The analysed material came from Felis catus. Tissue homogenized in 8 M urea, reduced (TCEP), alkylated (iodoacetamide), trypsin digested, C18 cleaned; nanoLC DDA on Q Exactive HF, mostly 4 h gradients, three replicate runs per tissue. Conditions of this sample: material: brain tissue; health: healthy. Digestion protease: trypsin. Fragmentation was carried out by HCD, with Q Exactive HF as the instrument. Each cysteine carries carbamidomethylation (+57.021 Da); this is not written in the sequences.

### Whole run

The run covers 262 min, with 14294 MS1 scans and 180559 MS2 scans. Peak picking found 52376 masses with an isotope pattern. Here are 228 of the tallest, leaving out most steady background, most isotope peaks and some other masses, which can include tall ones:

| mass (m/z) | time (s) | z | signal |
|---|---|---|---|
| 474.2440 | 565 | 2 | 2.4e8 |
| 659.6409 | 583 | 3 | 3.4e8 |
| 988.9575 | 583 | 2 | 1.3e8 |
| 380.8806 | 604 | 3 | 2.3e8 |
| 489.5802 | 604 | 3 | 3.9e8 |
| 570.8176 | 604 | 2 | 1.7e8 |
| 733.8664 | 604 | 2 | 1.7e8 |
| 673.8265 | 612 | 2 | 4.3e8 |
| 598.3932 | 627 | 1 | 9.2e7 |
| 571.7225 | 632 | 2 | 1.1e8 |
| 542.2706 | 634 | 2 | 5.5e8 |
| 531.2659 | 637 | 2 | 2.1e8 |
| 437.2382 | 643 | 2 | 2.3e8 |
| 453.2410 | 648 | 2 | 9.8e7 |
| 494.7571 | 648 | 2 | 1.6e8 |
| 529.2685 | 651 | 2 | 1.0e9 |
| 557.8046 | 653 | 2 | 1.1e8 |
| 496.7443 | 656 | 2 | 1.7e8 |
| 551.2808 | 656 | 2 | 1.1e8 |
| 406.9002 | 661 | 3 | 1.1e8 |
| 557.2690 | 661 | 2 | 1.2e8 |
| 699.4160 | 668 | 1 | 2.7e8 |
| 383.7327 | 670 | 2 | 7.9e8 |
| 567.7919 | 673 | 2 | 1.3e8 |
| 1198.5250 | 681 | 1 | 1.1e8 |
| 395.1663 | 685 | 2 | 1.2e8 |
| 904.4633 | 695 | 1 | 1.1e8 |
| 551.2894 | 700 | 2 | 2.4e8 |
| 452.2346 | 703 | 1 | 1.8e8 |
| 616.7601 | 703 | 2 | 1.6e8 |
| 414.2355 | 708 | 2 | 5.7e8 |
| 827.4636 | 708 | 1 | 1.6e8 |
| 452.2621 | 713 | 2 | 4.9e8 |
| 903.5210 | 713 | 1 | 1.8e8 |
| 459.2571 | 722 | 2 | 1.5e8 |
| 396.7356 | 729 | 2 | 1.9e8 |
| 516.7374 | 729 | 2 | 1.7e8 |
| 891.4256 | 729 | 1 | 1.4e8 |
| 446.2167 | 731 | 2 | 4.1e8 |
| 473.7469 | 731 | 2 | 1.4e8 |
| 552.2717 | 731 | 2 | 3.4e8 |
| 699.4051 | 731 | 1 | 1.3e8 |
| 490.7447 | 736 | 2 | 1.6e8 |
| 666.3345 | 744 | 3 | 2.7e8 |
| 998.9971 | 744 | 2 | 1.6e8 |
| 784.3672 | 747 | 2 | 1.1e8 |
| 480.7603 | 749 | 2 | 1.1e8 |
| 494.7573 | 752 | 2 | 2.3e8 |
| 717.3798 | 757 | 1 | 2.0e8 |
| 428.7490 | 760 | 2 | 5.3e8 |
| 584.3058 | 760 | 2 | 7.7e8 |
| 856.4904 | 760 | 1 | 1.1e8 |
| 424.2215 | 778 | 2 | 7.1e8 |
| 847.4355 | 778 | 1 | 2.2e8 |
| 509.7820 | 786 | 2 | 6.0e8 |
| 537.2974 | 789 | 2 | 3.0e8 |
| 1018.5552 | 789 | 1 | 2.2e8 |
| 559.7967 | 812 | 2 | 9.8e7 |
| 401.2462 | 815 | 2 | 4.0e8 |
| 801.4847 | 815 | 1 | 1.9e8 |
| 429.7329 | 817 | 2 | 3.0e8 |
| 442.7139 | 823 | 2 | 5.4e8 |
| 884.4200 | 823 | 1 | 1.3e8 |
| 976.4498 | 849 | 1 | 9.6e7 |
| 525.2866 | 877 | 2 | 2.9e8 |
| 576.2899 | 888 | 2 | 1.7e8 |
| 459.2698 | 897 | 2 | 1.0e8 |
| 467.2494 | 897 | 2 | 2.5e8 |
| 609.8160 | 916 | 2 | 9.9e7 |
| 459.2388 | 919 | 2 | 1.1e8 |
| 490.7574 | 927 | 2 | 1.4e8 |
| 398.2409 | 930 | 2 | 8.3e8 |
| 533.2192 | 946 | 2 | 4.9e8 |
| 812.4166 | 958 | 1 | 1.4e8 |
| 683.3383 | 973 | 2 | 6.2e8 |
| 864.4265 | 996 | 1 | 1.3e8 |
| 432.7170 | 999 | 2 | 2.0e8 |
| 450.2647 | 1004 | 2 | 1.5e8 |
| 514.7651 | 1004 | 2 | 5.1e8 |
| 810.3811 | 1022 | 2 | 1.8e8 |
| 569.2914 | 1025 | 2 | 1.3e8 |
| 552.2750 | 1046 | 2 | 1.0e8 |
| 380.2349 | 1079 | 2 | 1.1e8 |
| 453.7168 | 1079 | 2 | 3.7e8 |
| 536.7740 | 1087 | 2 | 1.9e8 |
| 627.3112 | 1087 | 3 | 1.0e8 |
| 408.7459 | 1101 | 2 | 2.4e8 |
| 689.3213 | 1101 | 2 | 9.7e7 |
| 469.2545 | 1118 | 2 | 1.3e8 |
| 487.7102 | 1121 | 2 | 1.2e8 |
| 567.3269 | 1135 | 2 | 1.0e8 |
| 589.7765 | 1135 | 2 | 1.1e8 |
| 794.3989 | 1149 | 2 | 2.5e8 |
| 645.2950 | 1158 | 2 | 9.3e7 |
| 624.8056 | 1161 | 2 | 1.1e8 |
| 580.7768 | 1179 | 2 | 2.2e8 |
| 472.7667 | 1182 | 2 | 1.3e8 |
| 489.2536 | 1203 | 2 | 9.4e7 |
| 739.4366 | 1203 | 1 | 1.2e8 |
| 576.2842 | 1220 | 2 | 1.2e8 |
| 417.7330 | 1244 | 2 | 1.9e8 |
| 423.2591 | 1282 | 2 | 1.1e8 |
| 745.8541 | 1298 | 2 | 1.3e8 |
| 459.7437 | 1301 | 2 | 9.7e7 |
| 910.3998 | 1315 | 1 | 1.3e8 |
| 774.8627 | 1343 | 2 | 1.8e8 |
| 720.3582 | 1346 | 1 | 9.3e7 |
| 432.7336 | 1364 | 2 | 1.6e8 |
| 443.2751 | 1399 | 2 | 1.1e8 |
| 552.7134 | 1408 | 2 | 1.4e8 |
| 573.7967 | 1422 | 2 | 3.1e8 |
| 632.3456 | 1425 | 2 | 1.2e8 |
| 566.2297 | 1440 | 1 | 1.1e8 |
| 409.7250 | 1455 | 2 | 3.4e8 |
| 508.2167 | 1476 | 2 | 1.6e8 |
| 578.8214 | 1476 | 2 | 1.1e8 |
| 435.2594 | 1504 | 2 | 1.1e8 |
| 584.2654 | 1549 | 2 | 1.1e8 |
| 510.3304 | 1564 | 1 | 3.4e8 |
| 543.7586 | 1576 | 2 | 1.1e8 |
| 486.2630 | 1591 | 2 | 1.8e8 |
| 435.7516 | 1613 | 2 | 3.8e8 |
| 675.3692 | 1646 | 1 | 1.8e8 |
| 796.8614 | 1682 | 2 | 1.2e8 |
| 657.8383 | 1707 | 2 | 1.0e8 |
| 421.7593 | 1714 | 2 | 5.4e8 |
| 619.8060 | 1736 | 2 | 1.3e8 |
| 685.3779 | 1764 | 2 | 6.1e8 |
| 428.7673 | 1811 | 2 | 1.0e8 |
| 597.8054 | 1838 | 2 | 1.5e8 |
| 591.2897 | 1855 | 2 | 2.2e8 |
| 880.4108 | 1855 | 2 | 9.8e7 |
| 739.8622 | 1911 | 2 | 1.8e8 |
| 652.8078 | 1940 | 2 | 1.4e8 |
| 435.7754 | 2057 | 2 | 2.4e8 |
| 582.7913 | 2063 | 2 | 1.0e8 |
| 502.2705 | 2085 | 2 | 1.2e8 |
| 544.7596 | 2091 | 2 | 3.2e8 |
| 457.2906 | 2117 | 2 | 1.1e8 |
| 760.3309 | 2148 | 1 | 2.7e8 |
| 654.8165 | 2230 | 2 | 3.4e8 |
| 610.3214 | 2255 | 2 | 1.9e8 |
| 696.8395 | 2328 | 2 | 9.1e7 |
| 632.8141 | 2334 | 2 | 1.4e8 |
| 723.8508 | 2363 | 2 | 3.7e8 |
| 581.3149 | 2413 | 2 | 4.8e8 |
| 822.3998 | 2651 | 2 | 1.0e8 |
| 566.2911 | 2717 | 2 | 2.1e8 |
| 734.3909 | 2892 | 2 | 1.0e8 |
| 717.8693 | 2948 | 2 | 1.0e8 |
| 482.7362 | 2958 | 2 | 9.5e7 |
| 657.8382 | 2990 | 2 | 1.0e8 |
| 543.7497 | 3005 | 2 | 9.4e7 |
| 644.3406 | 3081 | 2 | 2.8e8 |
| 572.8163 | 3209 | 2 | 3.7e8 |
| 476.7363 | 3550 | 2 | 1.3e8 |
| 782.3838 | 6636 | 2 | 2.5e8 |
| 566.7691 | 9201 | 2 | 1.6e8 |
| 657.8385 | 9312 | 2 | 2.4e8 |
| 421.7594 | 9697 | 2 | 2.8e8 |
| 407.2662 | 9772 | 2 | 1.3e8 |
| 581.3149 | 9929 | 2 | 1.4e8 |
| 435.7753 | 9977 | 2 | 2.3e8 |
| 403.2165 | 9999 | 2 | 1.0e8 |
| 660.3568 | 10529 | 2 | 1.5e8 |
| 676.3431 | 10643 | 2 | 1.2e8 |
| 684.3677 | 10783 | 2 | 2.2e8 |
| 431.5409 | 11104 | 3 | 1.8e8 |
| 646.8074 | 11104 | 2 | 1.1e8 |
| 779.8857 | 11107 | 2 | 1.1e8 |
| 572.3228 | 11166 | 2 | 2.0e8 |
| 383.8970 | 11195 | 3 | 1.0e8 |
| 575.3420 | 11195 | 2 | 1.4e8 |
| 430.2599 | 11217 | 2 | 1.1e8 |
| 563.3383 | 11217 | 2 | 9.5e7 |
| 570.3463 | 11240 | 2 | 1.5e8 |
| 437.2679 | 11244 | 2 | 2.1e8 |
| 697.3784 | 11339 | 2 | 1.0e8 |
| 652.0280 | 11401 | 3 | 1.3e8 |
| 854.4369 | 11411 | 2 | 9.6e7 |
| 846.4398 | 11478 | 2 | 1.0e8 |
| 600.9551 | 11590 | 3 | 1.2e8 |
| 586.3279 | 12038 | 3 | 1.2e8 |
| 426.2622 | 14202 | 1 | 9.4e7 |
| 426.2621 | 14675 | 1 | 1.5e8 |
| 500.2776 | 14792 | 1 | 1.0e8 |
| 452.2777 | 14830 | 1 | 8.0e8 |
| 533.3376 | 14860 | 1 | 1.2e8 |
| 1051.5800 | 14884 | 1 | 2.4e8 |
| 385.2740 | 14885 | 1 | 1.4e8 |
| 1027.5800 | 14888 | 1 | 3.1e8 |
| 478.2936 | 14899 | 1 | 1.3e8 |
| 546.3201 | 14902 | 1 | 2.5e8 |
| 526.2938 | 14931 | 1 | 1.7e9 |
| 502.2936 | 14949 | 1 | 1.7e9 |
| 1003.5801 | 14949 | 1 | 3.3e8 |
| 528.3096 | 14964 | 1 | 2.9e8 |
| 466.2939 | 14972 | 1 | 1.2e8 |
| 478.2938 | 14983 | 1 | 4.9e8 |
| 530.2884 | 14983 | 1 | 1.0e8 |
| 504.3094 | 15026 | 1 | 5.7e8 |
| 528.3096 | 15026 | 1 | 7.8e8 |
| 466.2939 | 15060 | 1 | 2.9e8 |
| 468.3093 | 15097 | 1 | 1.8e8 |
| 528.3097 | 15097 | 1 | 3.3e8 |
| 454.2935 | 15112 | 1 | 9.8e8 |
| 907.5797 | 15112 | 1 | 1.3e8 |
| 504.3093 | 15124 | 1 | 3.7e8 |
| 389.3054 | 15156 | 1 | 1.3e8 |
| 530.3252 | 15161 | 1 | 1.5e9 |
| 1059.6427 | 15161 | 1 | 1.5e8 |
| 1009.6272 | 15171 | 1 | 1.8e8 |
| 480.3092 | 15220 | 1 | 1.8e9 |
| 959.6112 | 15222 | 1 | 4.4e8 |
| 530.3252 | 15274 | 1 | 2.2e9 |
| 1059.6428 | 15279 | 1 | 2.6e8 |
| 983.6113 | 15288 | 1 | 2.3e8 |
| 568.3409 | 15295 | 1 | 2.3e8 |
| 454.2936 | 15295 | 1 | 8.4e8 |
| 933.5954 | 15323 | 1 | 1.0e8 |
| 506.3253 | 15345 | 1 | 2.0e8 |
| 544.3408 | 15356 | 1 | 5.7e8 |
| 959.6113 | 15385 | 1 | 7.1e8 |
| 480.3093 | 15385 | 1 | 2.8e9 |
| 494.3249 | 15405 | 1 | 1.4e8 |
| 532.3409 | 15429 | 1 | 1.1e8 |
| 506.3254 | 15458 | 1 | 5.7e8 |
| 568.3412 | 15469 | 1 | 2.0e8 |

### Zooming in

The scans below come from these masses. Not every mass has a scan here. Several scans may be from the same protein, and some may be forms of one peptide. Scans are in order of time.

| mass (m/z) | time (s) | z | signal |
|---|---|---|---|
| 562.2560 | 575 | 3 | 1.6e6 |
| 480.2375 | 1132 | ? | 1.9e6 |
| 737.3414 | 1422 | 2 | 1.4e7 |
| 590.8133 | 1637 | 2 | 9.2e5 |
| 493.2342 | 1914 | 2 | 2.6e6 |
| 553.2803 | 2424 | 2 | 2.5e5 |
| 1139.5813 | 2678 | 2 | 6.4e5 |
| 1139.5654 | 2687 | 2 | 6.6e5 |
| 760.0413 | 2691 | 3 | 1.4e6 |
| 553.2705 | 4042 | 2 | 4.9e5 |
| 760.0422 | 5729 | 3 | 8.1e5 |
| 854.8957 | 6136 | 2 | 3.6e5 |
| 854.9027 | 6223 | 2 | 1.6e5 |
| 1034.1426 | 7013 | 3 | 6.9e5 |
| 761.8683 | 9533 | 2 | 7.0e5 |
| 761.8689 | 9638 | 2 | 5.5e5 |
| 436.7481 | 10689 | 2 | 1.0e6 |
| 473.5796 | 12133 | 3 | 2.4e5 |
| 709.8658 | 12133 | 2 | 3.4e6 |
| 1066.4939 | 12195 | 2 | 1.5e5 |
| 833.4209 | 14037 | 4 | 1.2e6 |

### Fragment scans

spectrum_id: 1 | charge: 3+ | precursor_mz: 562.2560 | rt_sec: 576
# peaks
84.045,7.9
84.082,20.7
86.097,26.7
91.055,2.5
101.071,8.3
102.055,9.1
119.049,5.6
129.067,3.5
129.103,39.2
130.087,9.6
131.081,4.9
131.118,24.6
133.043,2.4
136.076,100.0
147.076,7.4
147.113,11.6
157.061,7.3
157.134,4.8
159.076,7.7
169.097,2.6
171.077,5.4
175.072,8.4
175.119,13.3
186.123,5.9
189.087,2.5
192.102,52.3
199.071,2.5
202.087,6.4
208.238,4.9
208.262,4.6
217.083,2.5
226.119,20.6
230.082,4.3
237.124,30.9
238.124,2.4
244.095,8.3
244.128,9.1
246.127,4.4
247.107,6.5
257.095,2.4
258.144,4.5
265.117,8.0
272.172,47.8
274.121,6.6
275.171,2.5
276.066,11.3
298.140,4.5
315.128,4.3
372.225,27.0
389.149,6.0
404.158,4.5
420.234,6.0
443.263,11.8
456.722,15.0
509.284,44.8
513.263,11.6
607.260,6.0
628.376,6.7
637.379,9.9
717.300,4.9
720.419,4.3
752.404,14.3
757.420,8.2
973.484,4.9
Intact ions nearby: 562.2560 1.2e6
Leading candidate: YTSSSADSEEGKAPQK
Probability correct: 99%
Ions assigned: 136.076 Imm-Y | 129.103 y1-18 | 237.124 a2 | 372.225 y3 | 84.082 Imm-K-17 | 443.263 y4 | 147.113 y1 | 130.087 y1-17 | 102.055 Imm-E | 101.071 Imm-Q | 757.420 y7 | 265.117 b2 | 84.045 Imm-E-18 | 628.376 y6 | 247.107 b2-18 | 973.484 y9 | 258.144 y2-17 | 275.171 y2

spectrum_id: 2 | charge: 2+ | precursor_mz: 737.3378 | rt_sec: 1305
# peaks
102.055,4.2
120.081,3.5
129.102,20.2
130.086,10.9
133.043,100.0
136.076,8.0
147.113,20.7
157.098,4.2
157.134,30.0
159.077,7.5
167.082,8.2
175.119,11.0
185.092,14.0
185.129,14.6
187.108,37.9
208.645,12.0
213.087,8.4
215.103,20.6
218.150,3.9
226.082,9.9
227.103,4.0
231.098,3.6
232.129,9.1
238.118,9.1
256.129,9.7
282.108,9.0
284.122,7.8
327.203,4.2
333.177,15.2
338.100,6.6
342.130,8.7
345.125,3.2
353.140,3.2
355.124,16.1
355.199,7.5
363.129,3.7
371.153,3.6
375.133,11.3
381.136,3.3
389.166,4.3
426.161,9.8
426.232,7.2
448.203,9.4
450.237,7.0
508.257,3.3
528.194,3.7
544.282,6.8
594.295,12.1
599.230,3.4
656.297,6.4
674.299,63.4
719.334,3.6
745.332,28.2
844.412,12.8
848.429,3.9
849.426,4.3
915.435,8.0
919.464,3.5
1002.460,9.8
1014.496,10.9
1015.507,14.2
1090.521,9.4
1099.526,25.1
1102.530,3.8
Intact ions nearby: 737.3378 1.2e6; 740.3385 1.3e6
Leading candidate: DVCPSAVAPEDGEK
Probability correct: 99%
Ions assigned: 133.043 Imm-C(cam) | 674.299 y6 | 187.108 a2 | 745.332 y7 | 1099.526 y11 | 147.113 y1 | 215.103 b2 | 129.102 y1-18 | 333.177 y3 | 844.412 y8 | 375.133 b3 | 130.086 y1-17 | 1002.460 y10 | 256.129 int(PSA) | 448.203 y4 | 238.118 int(PSA-18) | 342.130 int(PED) | 915.435 y9 | 355.199 int(PSAV) | 426.232 int(PSAVA) | 656.297 y6-18 | 102.055 Imm-E | 528.194 int(PEDGE) | 345.125 int(CPS)

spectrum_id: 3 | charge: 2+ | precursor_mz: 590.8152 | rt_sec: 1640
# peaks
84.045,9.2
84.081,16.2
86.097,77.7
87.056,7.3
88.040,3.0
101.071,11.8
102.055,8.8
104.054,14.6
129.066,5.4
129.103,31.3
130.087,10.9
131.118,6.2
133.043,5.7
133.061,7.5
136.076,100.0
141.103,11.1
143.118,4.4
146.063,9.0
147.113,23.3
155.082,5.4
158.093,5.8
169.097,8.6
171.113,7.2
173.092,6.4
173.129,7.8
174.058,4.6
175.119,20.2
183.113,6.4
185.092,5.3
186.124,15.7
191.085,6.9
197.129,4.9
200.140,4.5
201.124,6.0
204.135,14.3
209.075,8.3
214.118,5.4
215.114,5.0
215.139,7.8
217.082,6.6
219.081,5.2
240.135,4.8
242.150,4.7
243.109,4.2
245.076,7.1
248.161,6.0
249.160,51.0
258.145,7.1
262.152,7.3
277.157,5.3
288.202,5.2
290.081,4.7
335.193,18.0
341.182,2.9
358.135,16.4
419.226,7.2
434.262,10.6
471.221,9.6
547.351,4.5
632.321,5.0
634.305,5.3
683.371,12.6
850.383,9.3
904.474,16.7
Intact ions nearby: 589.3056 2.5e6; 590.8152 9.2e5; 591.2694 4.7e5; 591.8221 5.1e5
Leading candidate: YIDNQIVSTK
Probability correct: 99%
Ions assigned: 136.076 Imm-Y | 86.097 Imm-L/I | 249.160 a2 | 129.103 y1-18 | 147.113 y1 | 335.193 y3 | 904.474 y8 | 358.135 int(DNQ) | 84.081 Imm-K-17 | 101.071 Imm-Q | 130.087 y1-17 | 434.262 y4 | 471.221 int(IDNQ) | 84.045 Imm-Q-17 | 87.056 Imm-N | 248.161 y2 | 277.157 b2 | 215.114 int(NQ-28) | 242.150 int(QI) | 547.351 y5 | 243.109 int(NQ) | 88.040 Imm-D

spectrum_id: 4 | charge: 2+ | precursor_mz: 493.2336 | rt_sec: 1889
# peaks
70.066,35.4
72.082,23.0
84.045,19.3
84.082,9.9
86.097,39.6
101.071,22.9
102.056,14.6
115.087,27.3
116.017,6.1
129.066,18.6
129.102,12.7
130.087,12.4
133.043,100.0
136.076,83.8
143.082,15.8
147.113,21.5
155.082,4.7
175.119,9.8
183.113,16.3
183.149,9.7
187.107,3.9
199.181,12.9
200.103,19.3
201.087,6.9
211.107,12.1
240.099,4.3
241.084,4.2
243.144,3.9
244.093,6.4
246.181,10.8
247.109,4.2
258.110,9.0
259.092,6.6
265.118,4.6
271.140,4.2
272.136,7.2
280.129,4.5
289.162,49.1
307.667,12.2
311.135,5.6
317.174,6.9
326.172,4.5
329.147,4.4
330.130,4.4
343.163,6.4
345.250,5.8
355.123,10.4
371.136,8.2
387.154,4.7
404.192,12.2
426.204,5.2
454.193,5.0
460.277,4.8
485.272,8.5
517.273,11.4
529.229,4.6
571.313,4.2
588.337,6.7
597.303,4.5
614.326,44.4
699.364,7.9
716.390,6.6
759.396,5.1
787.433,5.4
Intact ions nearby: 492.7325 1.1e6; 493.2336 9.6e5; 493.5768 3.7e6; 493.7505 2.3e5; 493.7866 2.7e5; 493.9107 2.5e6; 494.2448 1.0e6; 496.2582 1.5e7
Leading candidate: none found

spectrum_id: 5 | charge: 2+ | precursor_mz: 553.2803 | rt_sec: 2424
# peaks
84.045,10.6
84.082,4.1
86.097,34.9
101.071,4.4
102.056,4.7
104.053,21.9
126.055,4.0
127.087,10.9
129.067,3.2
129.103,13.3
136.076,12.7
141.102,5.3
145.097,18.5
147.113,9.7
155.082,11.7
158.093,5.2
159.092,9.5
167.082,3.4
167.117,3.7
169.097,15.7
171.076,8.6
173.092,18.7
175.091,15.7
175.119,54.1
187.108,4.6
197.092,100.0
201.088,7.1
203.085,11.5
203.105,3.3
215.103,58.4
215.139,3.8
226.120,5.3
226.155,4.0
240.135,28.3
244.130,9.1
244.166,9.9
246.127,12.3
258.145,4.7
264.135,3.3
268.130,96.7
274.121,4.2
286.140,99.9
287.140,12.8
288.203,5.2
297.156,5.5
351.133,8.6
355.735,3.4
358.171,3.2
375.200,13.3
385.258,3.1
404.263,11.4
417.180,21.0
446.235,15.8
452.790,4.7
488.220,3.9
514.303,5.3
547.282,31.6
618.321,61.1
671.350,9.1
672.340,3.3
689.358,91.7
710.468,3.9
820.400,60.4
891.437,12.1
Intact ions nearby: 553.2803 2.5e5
Leading candidate: [+42.0106]-ATAMAATAAER
Probability correct: 90%
Ions assigned: 197.092 b2-18 | 286.140 b3 | 268.130 b3-18 | 689.358 y7 | 618.321 y6 | 820.400 y8 | 215.103 b2 | 175.119 y1 | 547.282 y5 | 104.053 Imm-M | 417.180 b4 | 173.092 int(TA) | 145.097 int(TA-28) | 446.235 y4 | 175.091 int(AM-28) | 375.200 y3 | 891.437 y9 | 155.082 int(TA-18) | 203.085 int(AM) | 84.045 Imm-E-18 | 671.350 y7-18 | 244.130 int(AAT) | 201.088 int(AE) | 226.120 int(AAT-18) | 158.093 y1-17 | 258.145 a3 | 102.056 Imm-E | 187.108 a2 | 274.121 int(AMA) | 488.220 b5 | 358.171 y3-17

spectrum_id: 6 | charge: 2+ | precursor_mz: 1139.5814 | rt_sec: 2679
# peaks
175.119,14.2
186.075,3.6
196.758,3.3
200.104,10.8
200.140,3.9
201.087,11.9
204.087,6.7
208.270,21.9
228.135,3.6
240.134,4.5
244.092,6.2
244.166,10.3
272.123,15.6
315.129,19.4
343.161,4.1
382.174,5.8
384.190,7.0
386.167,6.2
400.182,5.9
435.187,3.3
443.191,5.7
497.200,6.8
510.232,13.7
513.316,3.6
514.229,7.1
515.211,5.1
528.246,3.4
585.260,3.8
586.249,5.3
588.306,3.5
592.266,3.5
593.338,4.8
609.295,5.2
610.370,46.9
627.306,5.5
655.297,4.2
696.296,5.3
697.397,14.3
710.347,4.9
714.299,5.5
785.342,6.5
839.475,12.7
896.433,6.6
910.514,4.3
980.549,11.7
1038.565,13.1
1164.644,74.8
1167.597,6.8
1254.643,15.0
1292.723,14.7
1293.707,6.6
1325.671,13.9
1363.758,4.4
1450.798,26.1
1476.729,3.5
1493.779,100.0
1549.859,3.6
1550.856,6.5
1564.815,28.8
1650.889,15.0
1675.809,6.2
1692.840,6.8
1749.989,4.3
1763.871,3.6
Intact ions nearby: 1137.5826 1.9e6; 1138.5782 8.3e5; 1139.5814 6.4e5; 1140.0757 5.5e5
Leading candidate: AEAAGDAQAPAASEGAAAASPPQLR
Probability correct: 90%
Ions assigned: 1493.779 y16 | 610.370 y5 | 1564.815 y17 | 315.129 int(DAQ) | 272.123 b3 | 1254.643 y13 | 697.397 y6 | 175.119 y1 | 1325.671 y14 | 1038.565 y11 | 839.475 y8 | 201.087 b2 | 200.104 int(AQ) | 497.200 b6-18 | 1692.840 y18 | 1167.597 y12 | 785.342 b9 | 386.167 int(DAQA) | 244.092 int(AGD) | 1675.809 y18-17 | 400.182 b5 | 382.174 b5-18 | 714.299 b8 | 696.296 b8-18 | 586.249 b7 | 515.211 b6 | 593.338 y5-17 | 240.134 int(APA) | 910.514 y9 | 343.161 b4 | 1763.871 y19 | 513.316 y4 | 1476.729 y16-17

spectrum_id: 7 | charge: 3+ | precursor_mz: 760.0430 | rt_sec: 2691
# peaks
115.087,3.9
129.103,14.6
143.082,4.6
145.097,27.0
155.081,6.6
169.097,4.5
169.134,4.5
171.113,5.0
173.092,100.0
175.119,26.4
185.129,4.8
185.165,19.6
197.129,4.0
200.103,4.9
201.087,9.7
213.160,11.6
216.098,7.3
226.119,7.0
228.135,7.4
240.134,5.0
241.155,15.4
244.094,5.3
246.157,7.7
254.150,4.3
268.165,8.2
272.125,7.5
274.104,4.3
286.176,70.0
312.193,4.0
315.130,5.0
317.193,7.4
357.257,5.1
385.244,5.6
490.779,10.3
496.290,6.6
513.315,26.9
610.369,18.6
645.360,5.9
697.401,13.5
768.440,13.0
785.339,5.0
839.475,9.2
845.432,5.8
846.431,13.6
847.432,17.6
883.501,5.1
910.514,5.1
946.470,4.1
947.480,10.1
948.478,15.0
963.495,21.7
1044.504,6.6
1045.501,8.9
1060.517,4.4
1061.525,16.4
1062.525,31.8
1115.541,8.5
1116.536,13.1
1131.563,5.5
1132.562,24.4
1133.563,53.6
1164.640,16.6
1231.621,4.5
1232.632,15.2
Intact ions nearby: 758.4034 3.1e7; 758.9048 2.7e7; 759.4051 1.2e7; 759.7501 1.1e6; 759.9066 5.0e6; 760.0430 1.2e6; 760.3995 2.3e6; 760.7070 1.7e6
The same neutral mass as scan 6, in a different charge state and at about the same time. The peaks in common include scan 6's b3, b9, y1, y4, y5, y6, y8 and y9.
Leading candidate: AEAAGDAQAPAASEGAAAASPPQLR
Probability correct: 90%
Ions assigned: 173.092 a2 | 513.315 y4 | 175.119 y1 | 610.369 y5 | 697.401 y6 | 768.440 y7 | 201.087 b2 | 839.475 y8 | 272.125 b3 | 496.290 y4-17 | 244.094 int(AGD) | 910.514 y9 | 785.339 b9 | 240.134 int(APA) | 315.130 int(DAQ) | 200.103 int(AAG) | 274.104 int(SEG)

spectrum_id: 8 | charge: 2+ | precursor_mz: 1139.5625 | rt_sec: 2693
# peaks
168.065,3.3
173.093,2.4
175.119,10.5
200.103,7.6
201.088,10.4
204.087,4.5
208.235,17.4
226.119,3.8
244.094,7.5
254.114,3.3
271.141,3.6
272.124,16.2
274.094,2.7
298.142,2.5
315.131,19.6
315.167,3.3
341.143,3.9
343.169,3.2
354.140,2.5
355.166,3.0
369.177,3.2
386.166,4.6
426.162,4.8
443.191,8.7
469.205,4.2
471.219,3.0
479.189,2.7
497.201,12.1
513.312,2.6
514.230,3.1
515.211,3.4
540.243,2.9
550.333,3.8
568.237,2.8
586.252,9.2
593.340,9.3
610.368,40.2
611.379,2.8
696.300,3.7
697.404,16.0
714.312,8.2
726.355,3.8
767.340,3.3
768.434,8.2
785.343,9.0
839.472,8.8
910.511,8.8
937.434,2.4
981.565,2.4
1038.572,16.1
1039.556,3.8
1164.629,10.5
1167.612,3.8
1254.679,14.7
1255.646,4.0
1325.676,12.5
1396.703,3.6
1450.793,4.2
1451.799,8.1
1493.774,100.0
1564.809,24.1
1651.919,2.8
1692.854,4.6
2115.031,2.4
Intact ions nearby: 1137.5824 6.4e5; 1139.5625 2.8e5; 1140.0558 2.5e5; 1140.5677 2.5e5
Same neutral mass as scan 7, at another charge and at about the same time. Recurring here: that scan's b9, y1, y4, y5, y6, y7, y8 and y9.
Leading candidate: AEAAGDAQAPAASEGAAAASPPQLR
Probability correct: 99%
Ions assigned: 1493.774 y16 | 610.368 y5 | 1564.809 y17 | 315.131 int(DAQ) | 272.124 b3 | 1038.572 y11 | 697.404 y6 | 1325.676 y14 | 497.201 b6-18 | 175.119 y1 | 201.088 b2 | 593.340 y5-17 | 586.252 b7 | 785.343 b9 | 839.472 y8 | 910.511 y9 | 714.312 b8 | 768.434 y7 | 200.103 int(AQ) | 244.094 int(AGD) | 386.166 int(DAQA) | 1692.854 y18 | 1167.612 y12 | 226.119 int(PQ) | 696.300 b8-18 | 1396.703 y15 | 271.141 int(AQA) | 515.211 b6 | 767.340 b9-18 | 254.114 b3-18 | 568.237 b7-18 | 513.312 y4 | 173.093 a2

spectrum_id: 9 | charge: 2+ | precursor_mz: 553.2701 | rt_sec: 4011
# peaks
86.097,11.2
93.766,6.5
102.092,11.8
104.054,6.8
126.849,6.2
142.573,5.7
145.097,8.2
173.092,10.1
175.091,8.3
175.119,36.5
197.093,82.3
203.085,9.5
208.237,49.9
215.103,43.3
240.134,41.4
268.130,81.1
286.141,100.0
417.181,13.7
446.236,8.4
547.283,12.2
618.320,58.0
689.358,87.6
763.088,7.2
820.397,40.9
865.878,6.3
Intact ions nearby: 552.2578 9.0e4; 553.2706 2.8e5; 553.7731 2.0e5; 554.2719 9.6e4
Same precursor as scan 5, but 26 min later. Recurring here: that scan's b3, b4, y1, y4, y5, y6, y7 and y8.
Leading candidate: [+42.0106]-ATAMAATAAER
Probability correct: 99%
Ions assigned: 286.141 b3 | 689.358 y7 | 197.093 b2-18 | 268.130 b3-18 | 618.320 y6 | 215.103 b2 | 820.397 y8 | 175.119 y1 | 417.181 b4 | 547.283 y5 | 173.092 int(TA) | 203.085 int(AM) | 446.236 y4 | 175.091 int(AM-28) | 145.097 int(TA-28) | 104.054 Imm-M

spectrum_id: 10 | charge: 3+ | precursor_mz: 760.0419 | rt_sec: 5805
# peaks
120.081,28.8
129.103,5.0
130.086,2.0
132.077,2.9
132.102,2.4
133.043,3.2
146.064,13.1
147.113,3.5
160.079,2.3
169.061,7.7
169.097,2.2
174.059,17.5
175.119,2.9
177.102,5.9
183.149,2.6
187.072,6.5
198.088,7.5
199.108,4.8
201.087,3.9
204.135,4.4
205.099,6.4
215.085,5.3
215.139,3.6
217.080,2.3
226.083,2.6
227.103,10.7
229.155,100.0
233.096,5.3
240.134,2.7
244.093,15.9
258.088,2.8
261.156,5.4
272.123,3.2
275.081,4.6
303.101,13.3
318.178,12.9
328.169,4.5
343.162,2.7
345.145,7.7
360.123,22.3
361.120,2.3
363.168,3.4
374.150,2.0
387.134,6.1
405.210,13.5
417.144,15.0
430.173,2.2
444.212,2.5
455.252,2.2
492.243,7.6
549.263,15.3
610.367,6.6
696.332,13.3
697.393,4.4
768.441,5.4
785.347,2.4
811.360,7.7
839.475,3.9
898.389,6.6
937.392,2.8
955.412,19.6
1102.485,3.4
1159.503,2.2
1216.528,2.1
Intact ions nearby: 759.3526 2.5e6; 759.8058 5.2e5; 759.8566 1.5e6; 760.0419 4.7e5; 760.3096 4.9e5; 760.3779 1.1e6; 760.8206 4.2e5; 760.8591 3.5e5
Same precursor as scan 7, but 52 min later. Shared peaks include scan 7's b2, b3, b9, y1, y5, y6, y7 and y8.
Leading candidate: AEAAGDAQAPAASEGAAAASPPQLR
Probability correct: 90%
Ions assigned: 610.367 y5 | 768.441 y7 | 697.393 y6 | 201.087 b2 | 839.475 y8 | 272.123 b3 | 175.119 y1 | 343.162 b4 | 785.347 b9

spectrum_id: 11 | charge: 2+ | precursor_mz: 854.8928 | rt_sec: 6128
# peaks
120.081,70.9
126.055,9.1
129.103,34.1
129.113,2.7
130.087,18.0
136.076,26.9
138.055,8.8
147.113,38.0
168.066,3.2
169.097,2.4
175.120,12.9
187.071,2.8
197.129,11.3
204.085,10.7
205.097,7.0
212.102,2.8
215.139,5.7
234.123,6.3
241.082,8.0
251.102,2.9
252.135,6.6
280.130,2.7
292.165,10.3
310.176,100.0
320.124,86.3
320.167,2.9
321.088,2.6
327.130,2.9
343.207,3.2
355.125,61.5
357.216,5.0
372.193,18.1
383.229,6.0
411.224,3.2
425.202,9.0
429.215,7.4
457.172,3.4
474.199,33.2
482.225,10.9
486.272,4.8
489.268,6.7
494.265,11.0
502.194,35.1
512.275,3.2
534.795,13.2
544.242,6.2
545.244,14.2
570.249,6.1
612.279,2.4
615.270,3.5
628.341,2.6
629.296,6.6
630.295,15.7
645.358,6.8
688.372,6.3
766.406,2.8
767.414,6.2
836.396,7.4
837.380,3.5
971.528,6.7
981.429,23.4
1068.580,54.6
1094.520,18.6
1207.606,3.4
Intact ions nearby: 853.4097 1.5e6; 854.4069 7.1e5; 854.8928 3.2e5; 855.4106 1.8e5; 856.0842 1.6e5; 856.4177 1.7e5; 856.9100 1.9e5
Leading candidate: [-17.0265]-QENFILGSCSTDQVK
Probability correct: 99%
Ions assigned: 120.081 Imm-F | 355.125 b3 | 147.113 y1 | 502.194 b4 | 129.103 y1-18 | 474.199 a4 | 981.429 y9 | 1094.520 y10 | 130.087 y1-17 | 241.082 b2 | 489.268 y4 | 357.216 y3-17 | 615.270 b5 | 837.380 y7 | 1207.606 y11 | 327.130 a3

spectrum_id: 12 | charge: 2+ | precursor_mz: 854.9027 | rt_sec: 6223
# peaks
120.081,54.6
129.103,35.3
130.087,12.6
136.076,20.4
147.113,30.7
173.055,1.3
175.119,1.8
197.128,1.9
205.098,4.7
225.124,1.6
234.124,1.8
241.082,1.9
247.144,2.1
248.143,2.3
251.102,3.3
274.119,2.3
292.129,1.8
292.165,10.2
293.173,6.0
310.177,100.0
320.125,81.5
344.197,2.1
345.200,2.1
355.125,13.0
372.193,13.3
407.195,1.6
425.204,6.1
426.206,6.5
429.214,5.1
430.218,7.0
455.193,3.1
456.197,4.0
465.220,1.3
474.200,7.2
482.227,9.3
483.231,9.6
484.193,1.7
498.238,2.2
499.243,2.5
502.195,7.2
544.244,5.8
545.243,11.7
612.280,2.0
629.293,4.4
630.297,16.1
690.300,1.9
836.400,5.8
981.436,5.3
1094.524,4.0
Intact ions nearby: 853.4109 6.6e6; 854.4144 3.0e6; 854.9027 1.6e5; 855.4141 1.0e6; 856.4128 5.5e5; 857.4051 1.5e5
The same precursor as scan 11, but 2 min later. Shared peaks include scan 11's b2, b3, b4, y1, y9 and y10.
Leading candidate: [-17.0265]-QENFILGSCSTDQVK
Probability correct: 90%
Ions assigned: 120.081 Imm-F | 129.103 y1-18 | 147.113 y1 | 355.125 b3 | 130.087 y1-17 | 502.195 b4 | 474.200 a4 | 981.436 y9 | 1094.524 y10 | 241.082 b2

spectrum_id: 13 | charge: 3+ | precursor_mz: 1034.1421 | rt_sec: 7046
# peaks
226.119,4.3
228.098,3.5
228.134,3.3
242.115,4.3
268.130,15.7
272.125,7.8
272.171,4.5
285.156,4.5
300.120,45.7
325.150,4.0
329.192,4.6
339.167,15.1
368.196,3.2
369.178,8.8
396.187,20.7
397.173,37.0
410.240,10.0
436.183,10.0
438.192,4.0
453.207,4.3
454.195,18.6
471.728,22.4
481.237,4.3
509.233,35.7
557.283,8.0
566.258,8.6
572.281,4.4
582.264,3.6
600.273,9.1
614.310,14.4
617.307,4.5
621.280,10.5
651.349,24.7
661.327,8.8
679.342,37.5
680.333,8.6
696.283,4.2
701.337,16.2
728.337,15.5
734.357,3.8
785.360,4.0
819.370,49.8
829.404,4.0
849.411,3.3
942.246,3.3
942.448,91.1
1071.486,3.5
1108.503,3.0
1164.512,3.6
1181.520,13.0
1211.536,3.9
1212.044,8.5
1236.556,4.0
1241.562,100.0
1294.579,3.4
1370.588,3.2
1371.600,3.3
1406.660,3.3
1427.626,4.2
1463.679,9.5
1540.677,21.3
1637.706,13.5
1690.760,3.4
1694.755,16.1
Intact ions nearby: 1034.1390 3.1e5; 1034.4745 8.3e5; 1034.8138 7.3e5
Leading candidate: unidentified

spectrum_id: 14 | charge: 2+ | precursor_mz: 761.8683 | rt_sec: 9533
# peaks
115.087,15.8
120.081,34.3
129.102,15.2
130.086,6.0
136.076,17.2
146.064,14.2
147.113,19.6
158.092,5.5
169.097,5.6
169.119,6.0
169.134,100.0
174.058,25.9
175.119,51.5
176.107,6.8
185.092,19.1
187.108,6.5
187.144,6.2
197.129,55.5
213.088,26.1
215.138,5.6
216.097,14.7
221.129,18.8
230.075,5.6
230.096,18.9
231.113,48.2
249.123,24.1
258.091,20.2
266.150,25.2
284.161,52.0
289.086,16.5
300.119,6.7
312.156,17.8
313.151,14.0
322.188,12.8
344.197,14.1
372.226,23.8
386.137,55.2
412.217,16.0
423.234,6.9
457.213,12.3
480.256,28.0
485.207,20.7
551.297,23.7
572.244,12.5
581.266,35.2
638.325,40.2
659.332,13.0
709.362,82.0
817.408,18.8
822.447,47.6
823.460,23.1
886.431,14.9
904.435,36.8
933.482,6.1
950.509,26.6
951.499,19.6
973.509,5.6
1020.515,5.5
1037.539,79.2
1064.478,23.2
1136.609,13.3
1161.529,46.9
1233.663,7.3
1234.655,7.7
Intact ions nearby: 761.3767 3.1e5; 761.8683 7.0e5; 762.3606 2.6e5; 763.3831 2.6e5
Leading candidate: FTLPCSGTGTEGPAK
Probability correct: 99%
Ions assigned: 231.113 b2-18 | 1161.529 y12 | 904.435 y10 | 581.266 y12^2+ | 120.081 Imm-F | 249.123 b2 | 372.226 y4 | 1064.478 y11 | 147.113 y1 | 817.408 y9 | 221.129 a2 | 129.102 y1-18 | 886.431 y10-18 | 216.097 int(GTG) | 344.197 b3-18 | 659.332 y7 | 130.086 y1-17

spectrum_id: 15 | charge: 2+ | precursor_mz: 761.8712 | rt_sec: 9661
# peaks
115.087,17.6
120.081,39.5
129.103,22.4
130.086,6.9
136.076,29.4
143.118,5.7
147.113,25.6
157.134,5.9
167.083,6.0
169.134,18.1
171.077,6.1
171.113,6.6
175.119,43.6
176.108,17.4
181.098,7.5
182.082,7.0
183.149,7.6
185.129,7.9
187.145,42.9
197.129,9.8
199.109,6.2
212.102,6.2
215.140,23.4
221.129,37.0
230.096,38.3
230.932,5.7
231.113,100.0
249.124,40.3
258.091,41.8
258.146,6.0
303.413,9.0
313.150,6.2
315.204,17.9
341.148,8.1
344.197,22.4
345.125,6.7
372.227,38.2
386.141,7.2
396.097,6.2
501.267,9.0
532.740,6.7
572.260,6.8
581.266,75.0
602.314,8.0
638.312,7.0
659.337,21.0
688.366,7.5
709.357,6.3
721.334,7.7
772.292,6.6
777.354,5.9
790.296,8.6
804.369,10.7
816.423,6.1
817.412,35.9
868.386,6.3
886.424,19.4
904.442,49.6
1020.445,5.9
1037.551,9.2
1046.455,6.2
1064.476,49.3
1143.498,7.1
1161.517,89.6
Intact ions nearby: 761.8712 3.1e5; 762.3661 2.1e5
The same precursor as scan 14, but 2 min later. Shared peaks include that scan's y1, y4, y7, y9, y10, y11, y12 and y12^2+.
Leading candidate: FTLPCSGTGTEGPAK
Probability correct: 99%
Ions assigned: 231.113 b2-18 | 1161.517 y12 | 581.266 y12^2+ | 904.442 y10 | 1064.476 y11 | 187.145 int(TL-28) | 258.091 int(PC) | 249.124 b2 | 120.081 Imm-F | 230.096 int(PC-28) | 372.227 y4 | 221.129 a2 | 817.412 y9 | 147.113 y1 | 215.140 int(TL) | 129.103 y1-18 | 344.197 b3-18 | 659.337 y7 | 886.424 y10-18 | 315.204 y3 | 197.129 int(TL-18) | 501.267 y5 | 602.314 y6 | 130.086 y1-17 | 572.260 y12-18^2+ | 532.740 y11^2+ | 345.125 int(PCS) | 1046.455 y11-18

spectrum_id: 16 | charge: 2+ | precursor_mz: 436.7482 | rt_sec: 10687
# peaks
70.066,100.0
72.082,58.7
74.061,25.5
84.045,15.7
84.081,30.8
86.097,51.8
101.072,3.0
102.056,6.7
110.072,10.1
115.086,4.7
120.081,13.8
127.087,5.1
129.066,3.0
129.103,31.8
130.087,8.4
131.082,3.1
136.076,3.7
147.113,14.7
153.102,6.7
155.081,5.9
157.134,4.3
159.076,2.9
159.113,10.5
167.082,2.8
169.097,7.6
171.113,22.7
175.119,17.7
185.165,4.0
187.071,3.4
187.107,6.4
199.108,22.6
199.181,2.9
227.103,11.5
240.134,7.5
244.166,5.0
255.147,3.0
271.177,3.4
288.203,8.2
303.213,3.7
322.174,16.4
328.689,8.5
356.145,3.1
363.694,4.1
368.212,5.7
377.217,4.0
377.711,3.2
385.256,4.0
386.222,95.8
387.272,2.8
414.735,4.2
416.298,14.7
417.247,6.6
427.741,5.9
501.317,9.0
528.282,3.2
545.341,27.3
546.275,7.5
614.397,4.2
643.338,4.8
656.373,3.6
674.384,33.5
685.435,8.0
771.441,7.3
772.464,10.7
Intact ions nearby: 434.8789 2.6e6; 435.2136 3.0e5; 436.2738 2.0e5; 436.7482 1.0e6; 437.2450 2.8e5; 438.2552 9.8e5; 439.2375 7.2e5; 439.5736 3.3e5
Leading candidate: TPEEIRK
Probability correct: 95%
Ions assigned: 70.066 Imm-P | 386.222 y6^2+ | 86.097 Imm-L/I | 674.384 y5 | 129.103 y1-18 | 84.081 Imm-K-17 | 545.341 y4 | 74.061 a1 | 171.113 a2 | 199.108 b2 | 84.045 Imm-E-18 | 416.298 y3 | 147.113 y1 | 227.103 int(PE) | 328.689 y5-18^2+ | 130.087 y1-17 | 771.441 y6 | 102.056 Imm-E | 427.741 precursor-18^2+ | 363.694 b6^2+ | 377.217 y6-18^2+ | 303.213 y2 | 656.373 y5-18 | 528.282 int(EEIR) | 377.711 y6-17^2+ | 356.145 int(PEE)
Further peaks fit a co-eluting peptide: VSALNVLR (2+, m/z 436.27): 175.119 y1 | 187.107 b2 | 288.203 y2 | 387.272 y3 | 501.317 y4 | 614.397 y5 | 685.435 y6 | 772.464 y7

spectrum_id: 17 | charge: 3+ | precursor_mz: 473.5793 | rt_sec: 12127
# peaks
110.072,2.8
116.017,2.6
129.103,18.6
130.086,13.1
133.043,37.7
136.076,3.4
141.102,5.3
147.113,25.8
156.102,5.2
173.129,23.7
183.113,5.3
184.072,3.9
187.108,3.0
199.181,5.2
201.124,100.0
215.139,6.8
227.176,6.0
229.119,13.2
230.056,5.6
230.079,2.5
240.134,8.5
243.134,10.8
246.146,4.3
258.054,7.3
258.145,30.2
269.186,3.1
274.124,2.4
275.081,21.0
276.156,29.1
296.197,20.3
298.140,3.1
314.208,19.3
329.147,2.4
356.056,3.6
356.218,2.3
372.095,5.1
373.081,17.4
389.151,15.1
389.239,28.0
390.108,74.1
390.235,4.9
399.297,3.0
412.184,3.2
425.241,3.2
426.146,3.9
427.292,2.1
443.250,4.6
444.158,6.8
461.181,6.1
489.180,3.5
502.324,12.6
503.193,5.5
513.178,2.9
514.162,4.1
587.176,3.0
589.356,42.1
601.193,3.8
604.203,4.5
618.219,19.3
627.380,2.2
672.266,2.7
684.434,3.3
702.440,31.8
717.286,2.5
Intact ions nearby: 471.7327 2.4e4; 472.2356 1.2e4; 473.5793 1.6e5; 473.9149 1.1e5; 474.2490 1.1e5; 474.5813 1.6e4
Leading candidate: DICNDVLSLLEK
Probability correct: 99%
Ions assigned: 201.124 a2 | 390.108 int(CND) | 589.356 y5 | 133.043 Imm-C(cam) | 702.440 y6 | 258.145 y2-18 | 276.156 y2 | 389.239 y3 | 147.113 y1 | 275.081 int(CN) | 296.197 int(LSL-18) | 314.208 int(LSL) | 618.219 b5 | 129.103 y1-18 | 389.151 b3 | 229.119 b2 | 130.086 y1-17 | 502.324 y4 | 243.134 int(LE) | 215.139 int(LE-28) | 227.176 int(LL) | 503.193 b4 | 199.181 int(LL-28) | 443.250 int(SLLE) | 601.193 b5-17 | 489.180 int(CNDV) | 684.434 y6-18 | 717.286 b6 | 230.079 int(ND) | 274.124 int(IC) | 329.147 int(NDV) | 356.218 int(LLE) | 427.292 int(LSLL)

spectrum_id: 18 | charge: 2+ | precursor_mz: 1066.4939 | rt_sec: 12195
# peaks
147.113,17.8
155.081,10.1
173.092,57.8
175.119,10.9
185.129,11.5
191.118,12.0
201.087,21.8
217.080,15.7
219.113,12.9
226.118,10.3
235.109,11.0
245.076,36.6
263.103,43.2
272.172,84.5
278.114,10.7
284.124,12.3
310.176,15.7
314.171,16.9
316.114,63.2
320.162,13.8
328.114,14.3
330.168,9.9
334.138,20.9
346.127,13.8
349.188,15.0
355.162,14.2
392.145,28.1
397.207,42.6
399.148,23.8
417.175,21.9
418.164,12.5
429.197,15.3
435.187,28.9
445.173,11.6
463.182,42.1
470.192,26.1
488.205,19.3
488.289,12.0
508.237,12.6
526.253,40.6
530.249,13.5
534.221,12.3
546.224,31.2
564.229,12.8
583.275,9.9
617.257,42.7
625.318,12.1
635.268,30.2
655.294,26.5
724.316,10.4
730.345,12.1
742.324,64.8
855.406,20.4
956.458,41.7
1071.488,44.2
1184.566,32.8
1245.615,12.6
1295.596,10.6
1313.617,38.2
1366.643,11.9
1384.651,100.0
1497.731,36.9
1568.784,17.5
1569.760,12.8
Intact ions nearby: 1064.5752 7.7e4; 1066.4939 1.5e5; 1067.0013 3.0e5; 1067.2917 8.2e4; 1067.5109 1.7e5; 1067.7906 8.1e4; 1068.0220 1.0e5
Leading candidate: TAFDEAIAELDTLSEESYK
Probability correct: 99%
Ions assigned: 1384.651 y12 | 742.324 y6 | 316.114 int(DEA) | 173.092 b2 | 1071.488 y9 | 263.103 int(FD) | 617.257 b6-18 | 397.207 y3 | 463.182 int(AFDE) | 956.458 y8 | 526.253 y4 | 1313.617 y11 | 1497.731 y13 | 245.076 int(DE) | 1184.566 y10 | 546.224 b5-18 | 635.268 b6 | 435.187 b4 | 392.145 int(FDE) | 655.294 y5 | 417.175 b4-18 | 201.087 int(EA) | 334.138 int(AFD) | 855.406 y7 | 147.113 y1 | 1568.784 y14 | 314.171 int(EAI) | 217.080 int(DT) | 310.176 y2 | 429.197 int(DEAI) | 328.114 int(SEE-18) | 346.127 int(SEE) | 320.162 b3 | 219.113 int(AF) | 564.229 b5 | 508.237 y4-18 | 730.345 b7-18 | 191.118 int(AF-28) | 1366.643 y12-18 | 185.129 int(AI) | 235.109 int(FD-28) | 1295.596 y11-18 | 724.316 y6-18 | 155.081 b2-18 | 330.168 int(LDT)

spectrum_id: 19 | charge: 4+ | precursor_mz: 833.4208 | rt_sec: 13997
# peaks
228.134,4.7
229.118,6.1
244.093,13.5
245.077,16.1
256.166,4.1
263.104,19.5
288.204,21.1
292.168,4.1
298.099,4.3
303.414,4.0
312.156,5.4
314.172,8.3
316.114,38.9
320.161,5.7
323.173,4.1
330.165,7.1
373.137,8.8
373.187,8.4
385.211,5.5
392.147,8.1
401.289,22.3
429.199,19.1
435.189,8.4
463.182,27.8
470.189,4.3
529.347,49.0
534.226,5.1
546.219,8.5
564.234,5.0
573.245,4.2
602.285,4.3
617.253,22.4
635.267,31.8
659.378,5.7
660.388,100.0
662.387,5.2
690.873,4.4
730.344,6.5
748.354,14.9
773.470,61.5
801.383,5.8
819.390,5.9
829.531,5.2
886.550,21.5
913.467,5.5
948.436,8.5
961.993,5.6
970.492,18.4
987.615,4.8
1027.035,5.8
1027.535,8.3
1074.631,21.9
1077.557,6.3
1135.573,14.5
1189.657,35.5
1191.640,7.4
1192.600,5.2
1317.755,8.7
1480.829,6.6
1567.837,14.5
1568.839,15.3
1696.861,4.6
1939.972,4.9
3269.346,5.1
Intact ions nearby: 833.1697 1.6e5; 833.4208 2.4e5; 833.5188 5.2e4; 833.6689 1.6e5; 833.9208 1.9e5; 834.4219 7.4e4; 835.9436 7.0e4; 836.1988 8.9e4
Leading candidate: TAFDEAIAELDTLNEESYKDSTLIMQLLR selected as M+1
Probability correct: 90%
Ions assigned: 660.388 y5 | 773.470 y6 | 529.347 y4 | 316.114 int(DEA) | 1189.657 y10 | 635.267 b6 | 463.182 int(AFDE) | 617.253 b6-18 | 401.289 y3 | 1074.631 y9 | 886.550 y7 | 288.204 y2 | 263.104 int(FD) | 429.199 int(DEAI) | 970.492 y16^2+ | 245.077 int(DE) | 1568.839 y13 13C | 748.354 b7 | 1567.837 y13 | 244.093 int(NE) | 373.137 int(NEE) | 1317.755 y11 | 948.436 b9 | 546.219 b5-18 | 373.187 int(IMQ) | 435.189 b4 | 1027.535 y17^2+ 13C | 314.172 int(EAI) | 392.147 int(FDE) | 330.165 int(LDT) | 1480.829 y12 | 730.344 b7-18 | 1077.557 y18^2+ | 229.118 int(LD) | 819.390 b8 | 801.383 b8-18 | 1027.035 y17^2+ | 659.378 y11^2+ | 320.161 b3 | 961.993 y16-17^2+ | 385.211 int(EAIA) | 913.467 y15^2+ | 312.156 int(LDT-18) | 564.234 b5 | 1939.972 y16 | 987.615 y8 | 228.134 int(LN) | 1696.861 y14 | 292.168 a3 | 256.166 int(AIA)

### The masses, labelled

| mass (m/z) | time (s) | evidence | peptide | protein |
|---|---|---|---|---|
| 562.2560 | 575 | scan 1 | YTSSSADSEEGKAPQK | TENM4 |
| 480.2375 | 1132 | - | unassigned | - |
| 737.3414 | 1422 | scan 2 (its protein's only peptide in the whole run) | DVCPSAVAPEDGEK | ATG5 (rests on one peptide) |
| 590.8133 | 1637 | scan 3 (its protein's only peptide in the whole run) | YIDNQIVSTK | CUEDC2 (rests on one peptide) |
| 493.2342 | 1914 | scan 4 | unassigned | - |
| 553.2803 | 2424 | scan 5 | [+42.0106]-ATAMAATAAER | ROGDI |
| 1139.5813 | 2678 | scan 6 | AEAAGDAQAPAASEGAAAASPPQLR | VAT1 |
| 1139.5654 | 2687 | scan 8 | AEAAGDAQAPAASEGAAAASPPQLR | VAT1 |
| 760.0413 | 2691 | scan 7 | AEAAGDAQAPAASEGAAAASPPQLR | VAT1 |
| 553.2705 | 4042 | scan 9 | [+42.0106]-ATAMAATAAER | ROGDI |
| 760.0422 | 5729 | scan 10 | AEAAGDAQAPAASEGAAAASPPQLR | VAT1 |
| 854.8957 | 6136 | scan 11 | [-17.0265]-QENFILGSCSTDQVK | ROGDI |
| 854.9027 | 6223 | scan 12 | [-17.0265]-QENFILGSCSTDQVK | ROGDI |
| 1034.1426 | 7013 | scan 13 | unassigned | - |
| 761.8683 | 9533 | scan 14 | FTLPCSGTGTEGPAK | ROGDI |
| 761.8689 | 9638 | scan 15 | FTLPCSGTGTEGPAK | ROGDI |
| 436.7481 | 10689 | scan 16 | TPEEIRK | SKP1 |
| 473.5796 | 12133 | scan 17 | DICNDVLSLLEK | YWHAZ |
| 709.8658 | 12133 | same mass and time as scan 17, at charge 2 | DICNDVLSLLEK | YWHAZ |
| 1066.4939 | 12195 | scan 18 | TAFDEAIAELDTLSEESYK | YWHAZ |
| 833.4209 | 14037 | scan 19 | TAFDEAIAELDTLNEESYKDSTLIMQLLR selected as M+1 | YWHAB |

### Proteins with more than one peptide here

- Scans 5, 9, 11, 12, 14 and 15: 3 peptides of Protein rogdi homolog (ROGDI, A0ABI7WFC8). These scans cover residues 2-12 and 21-50 of its 265 residues.
- Scans 17 and 18: 2 peptides of 14-3-3 domain-containing protein (YWHAZ, A0ABI7YZZ8). These scans cover residues 92-103 and 203-221 of its 247 residues.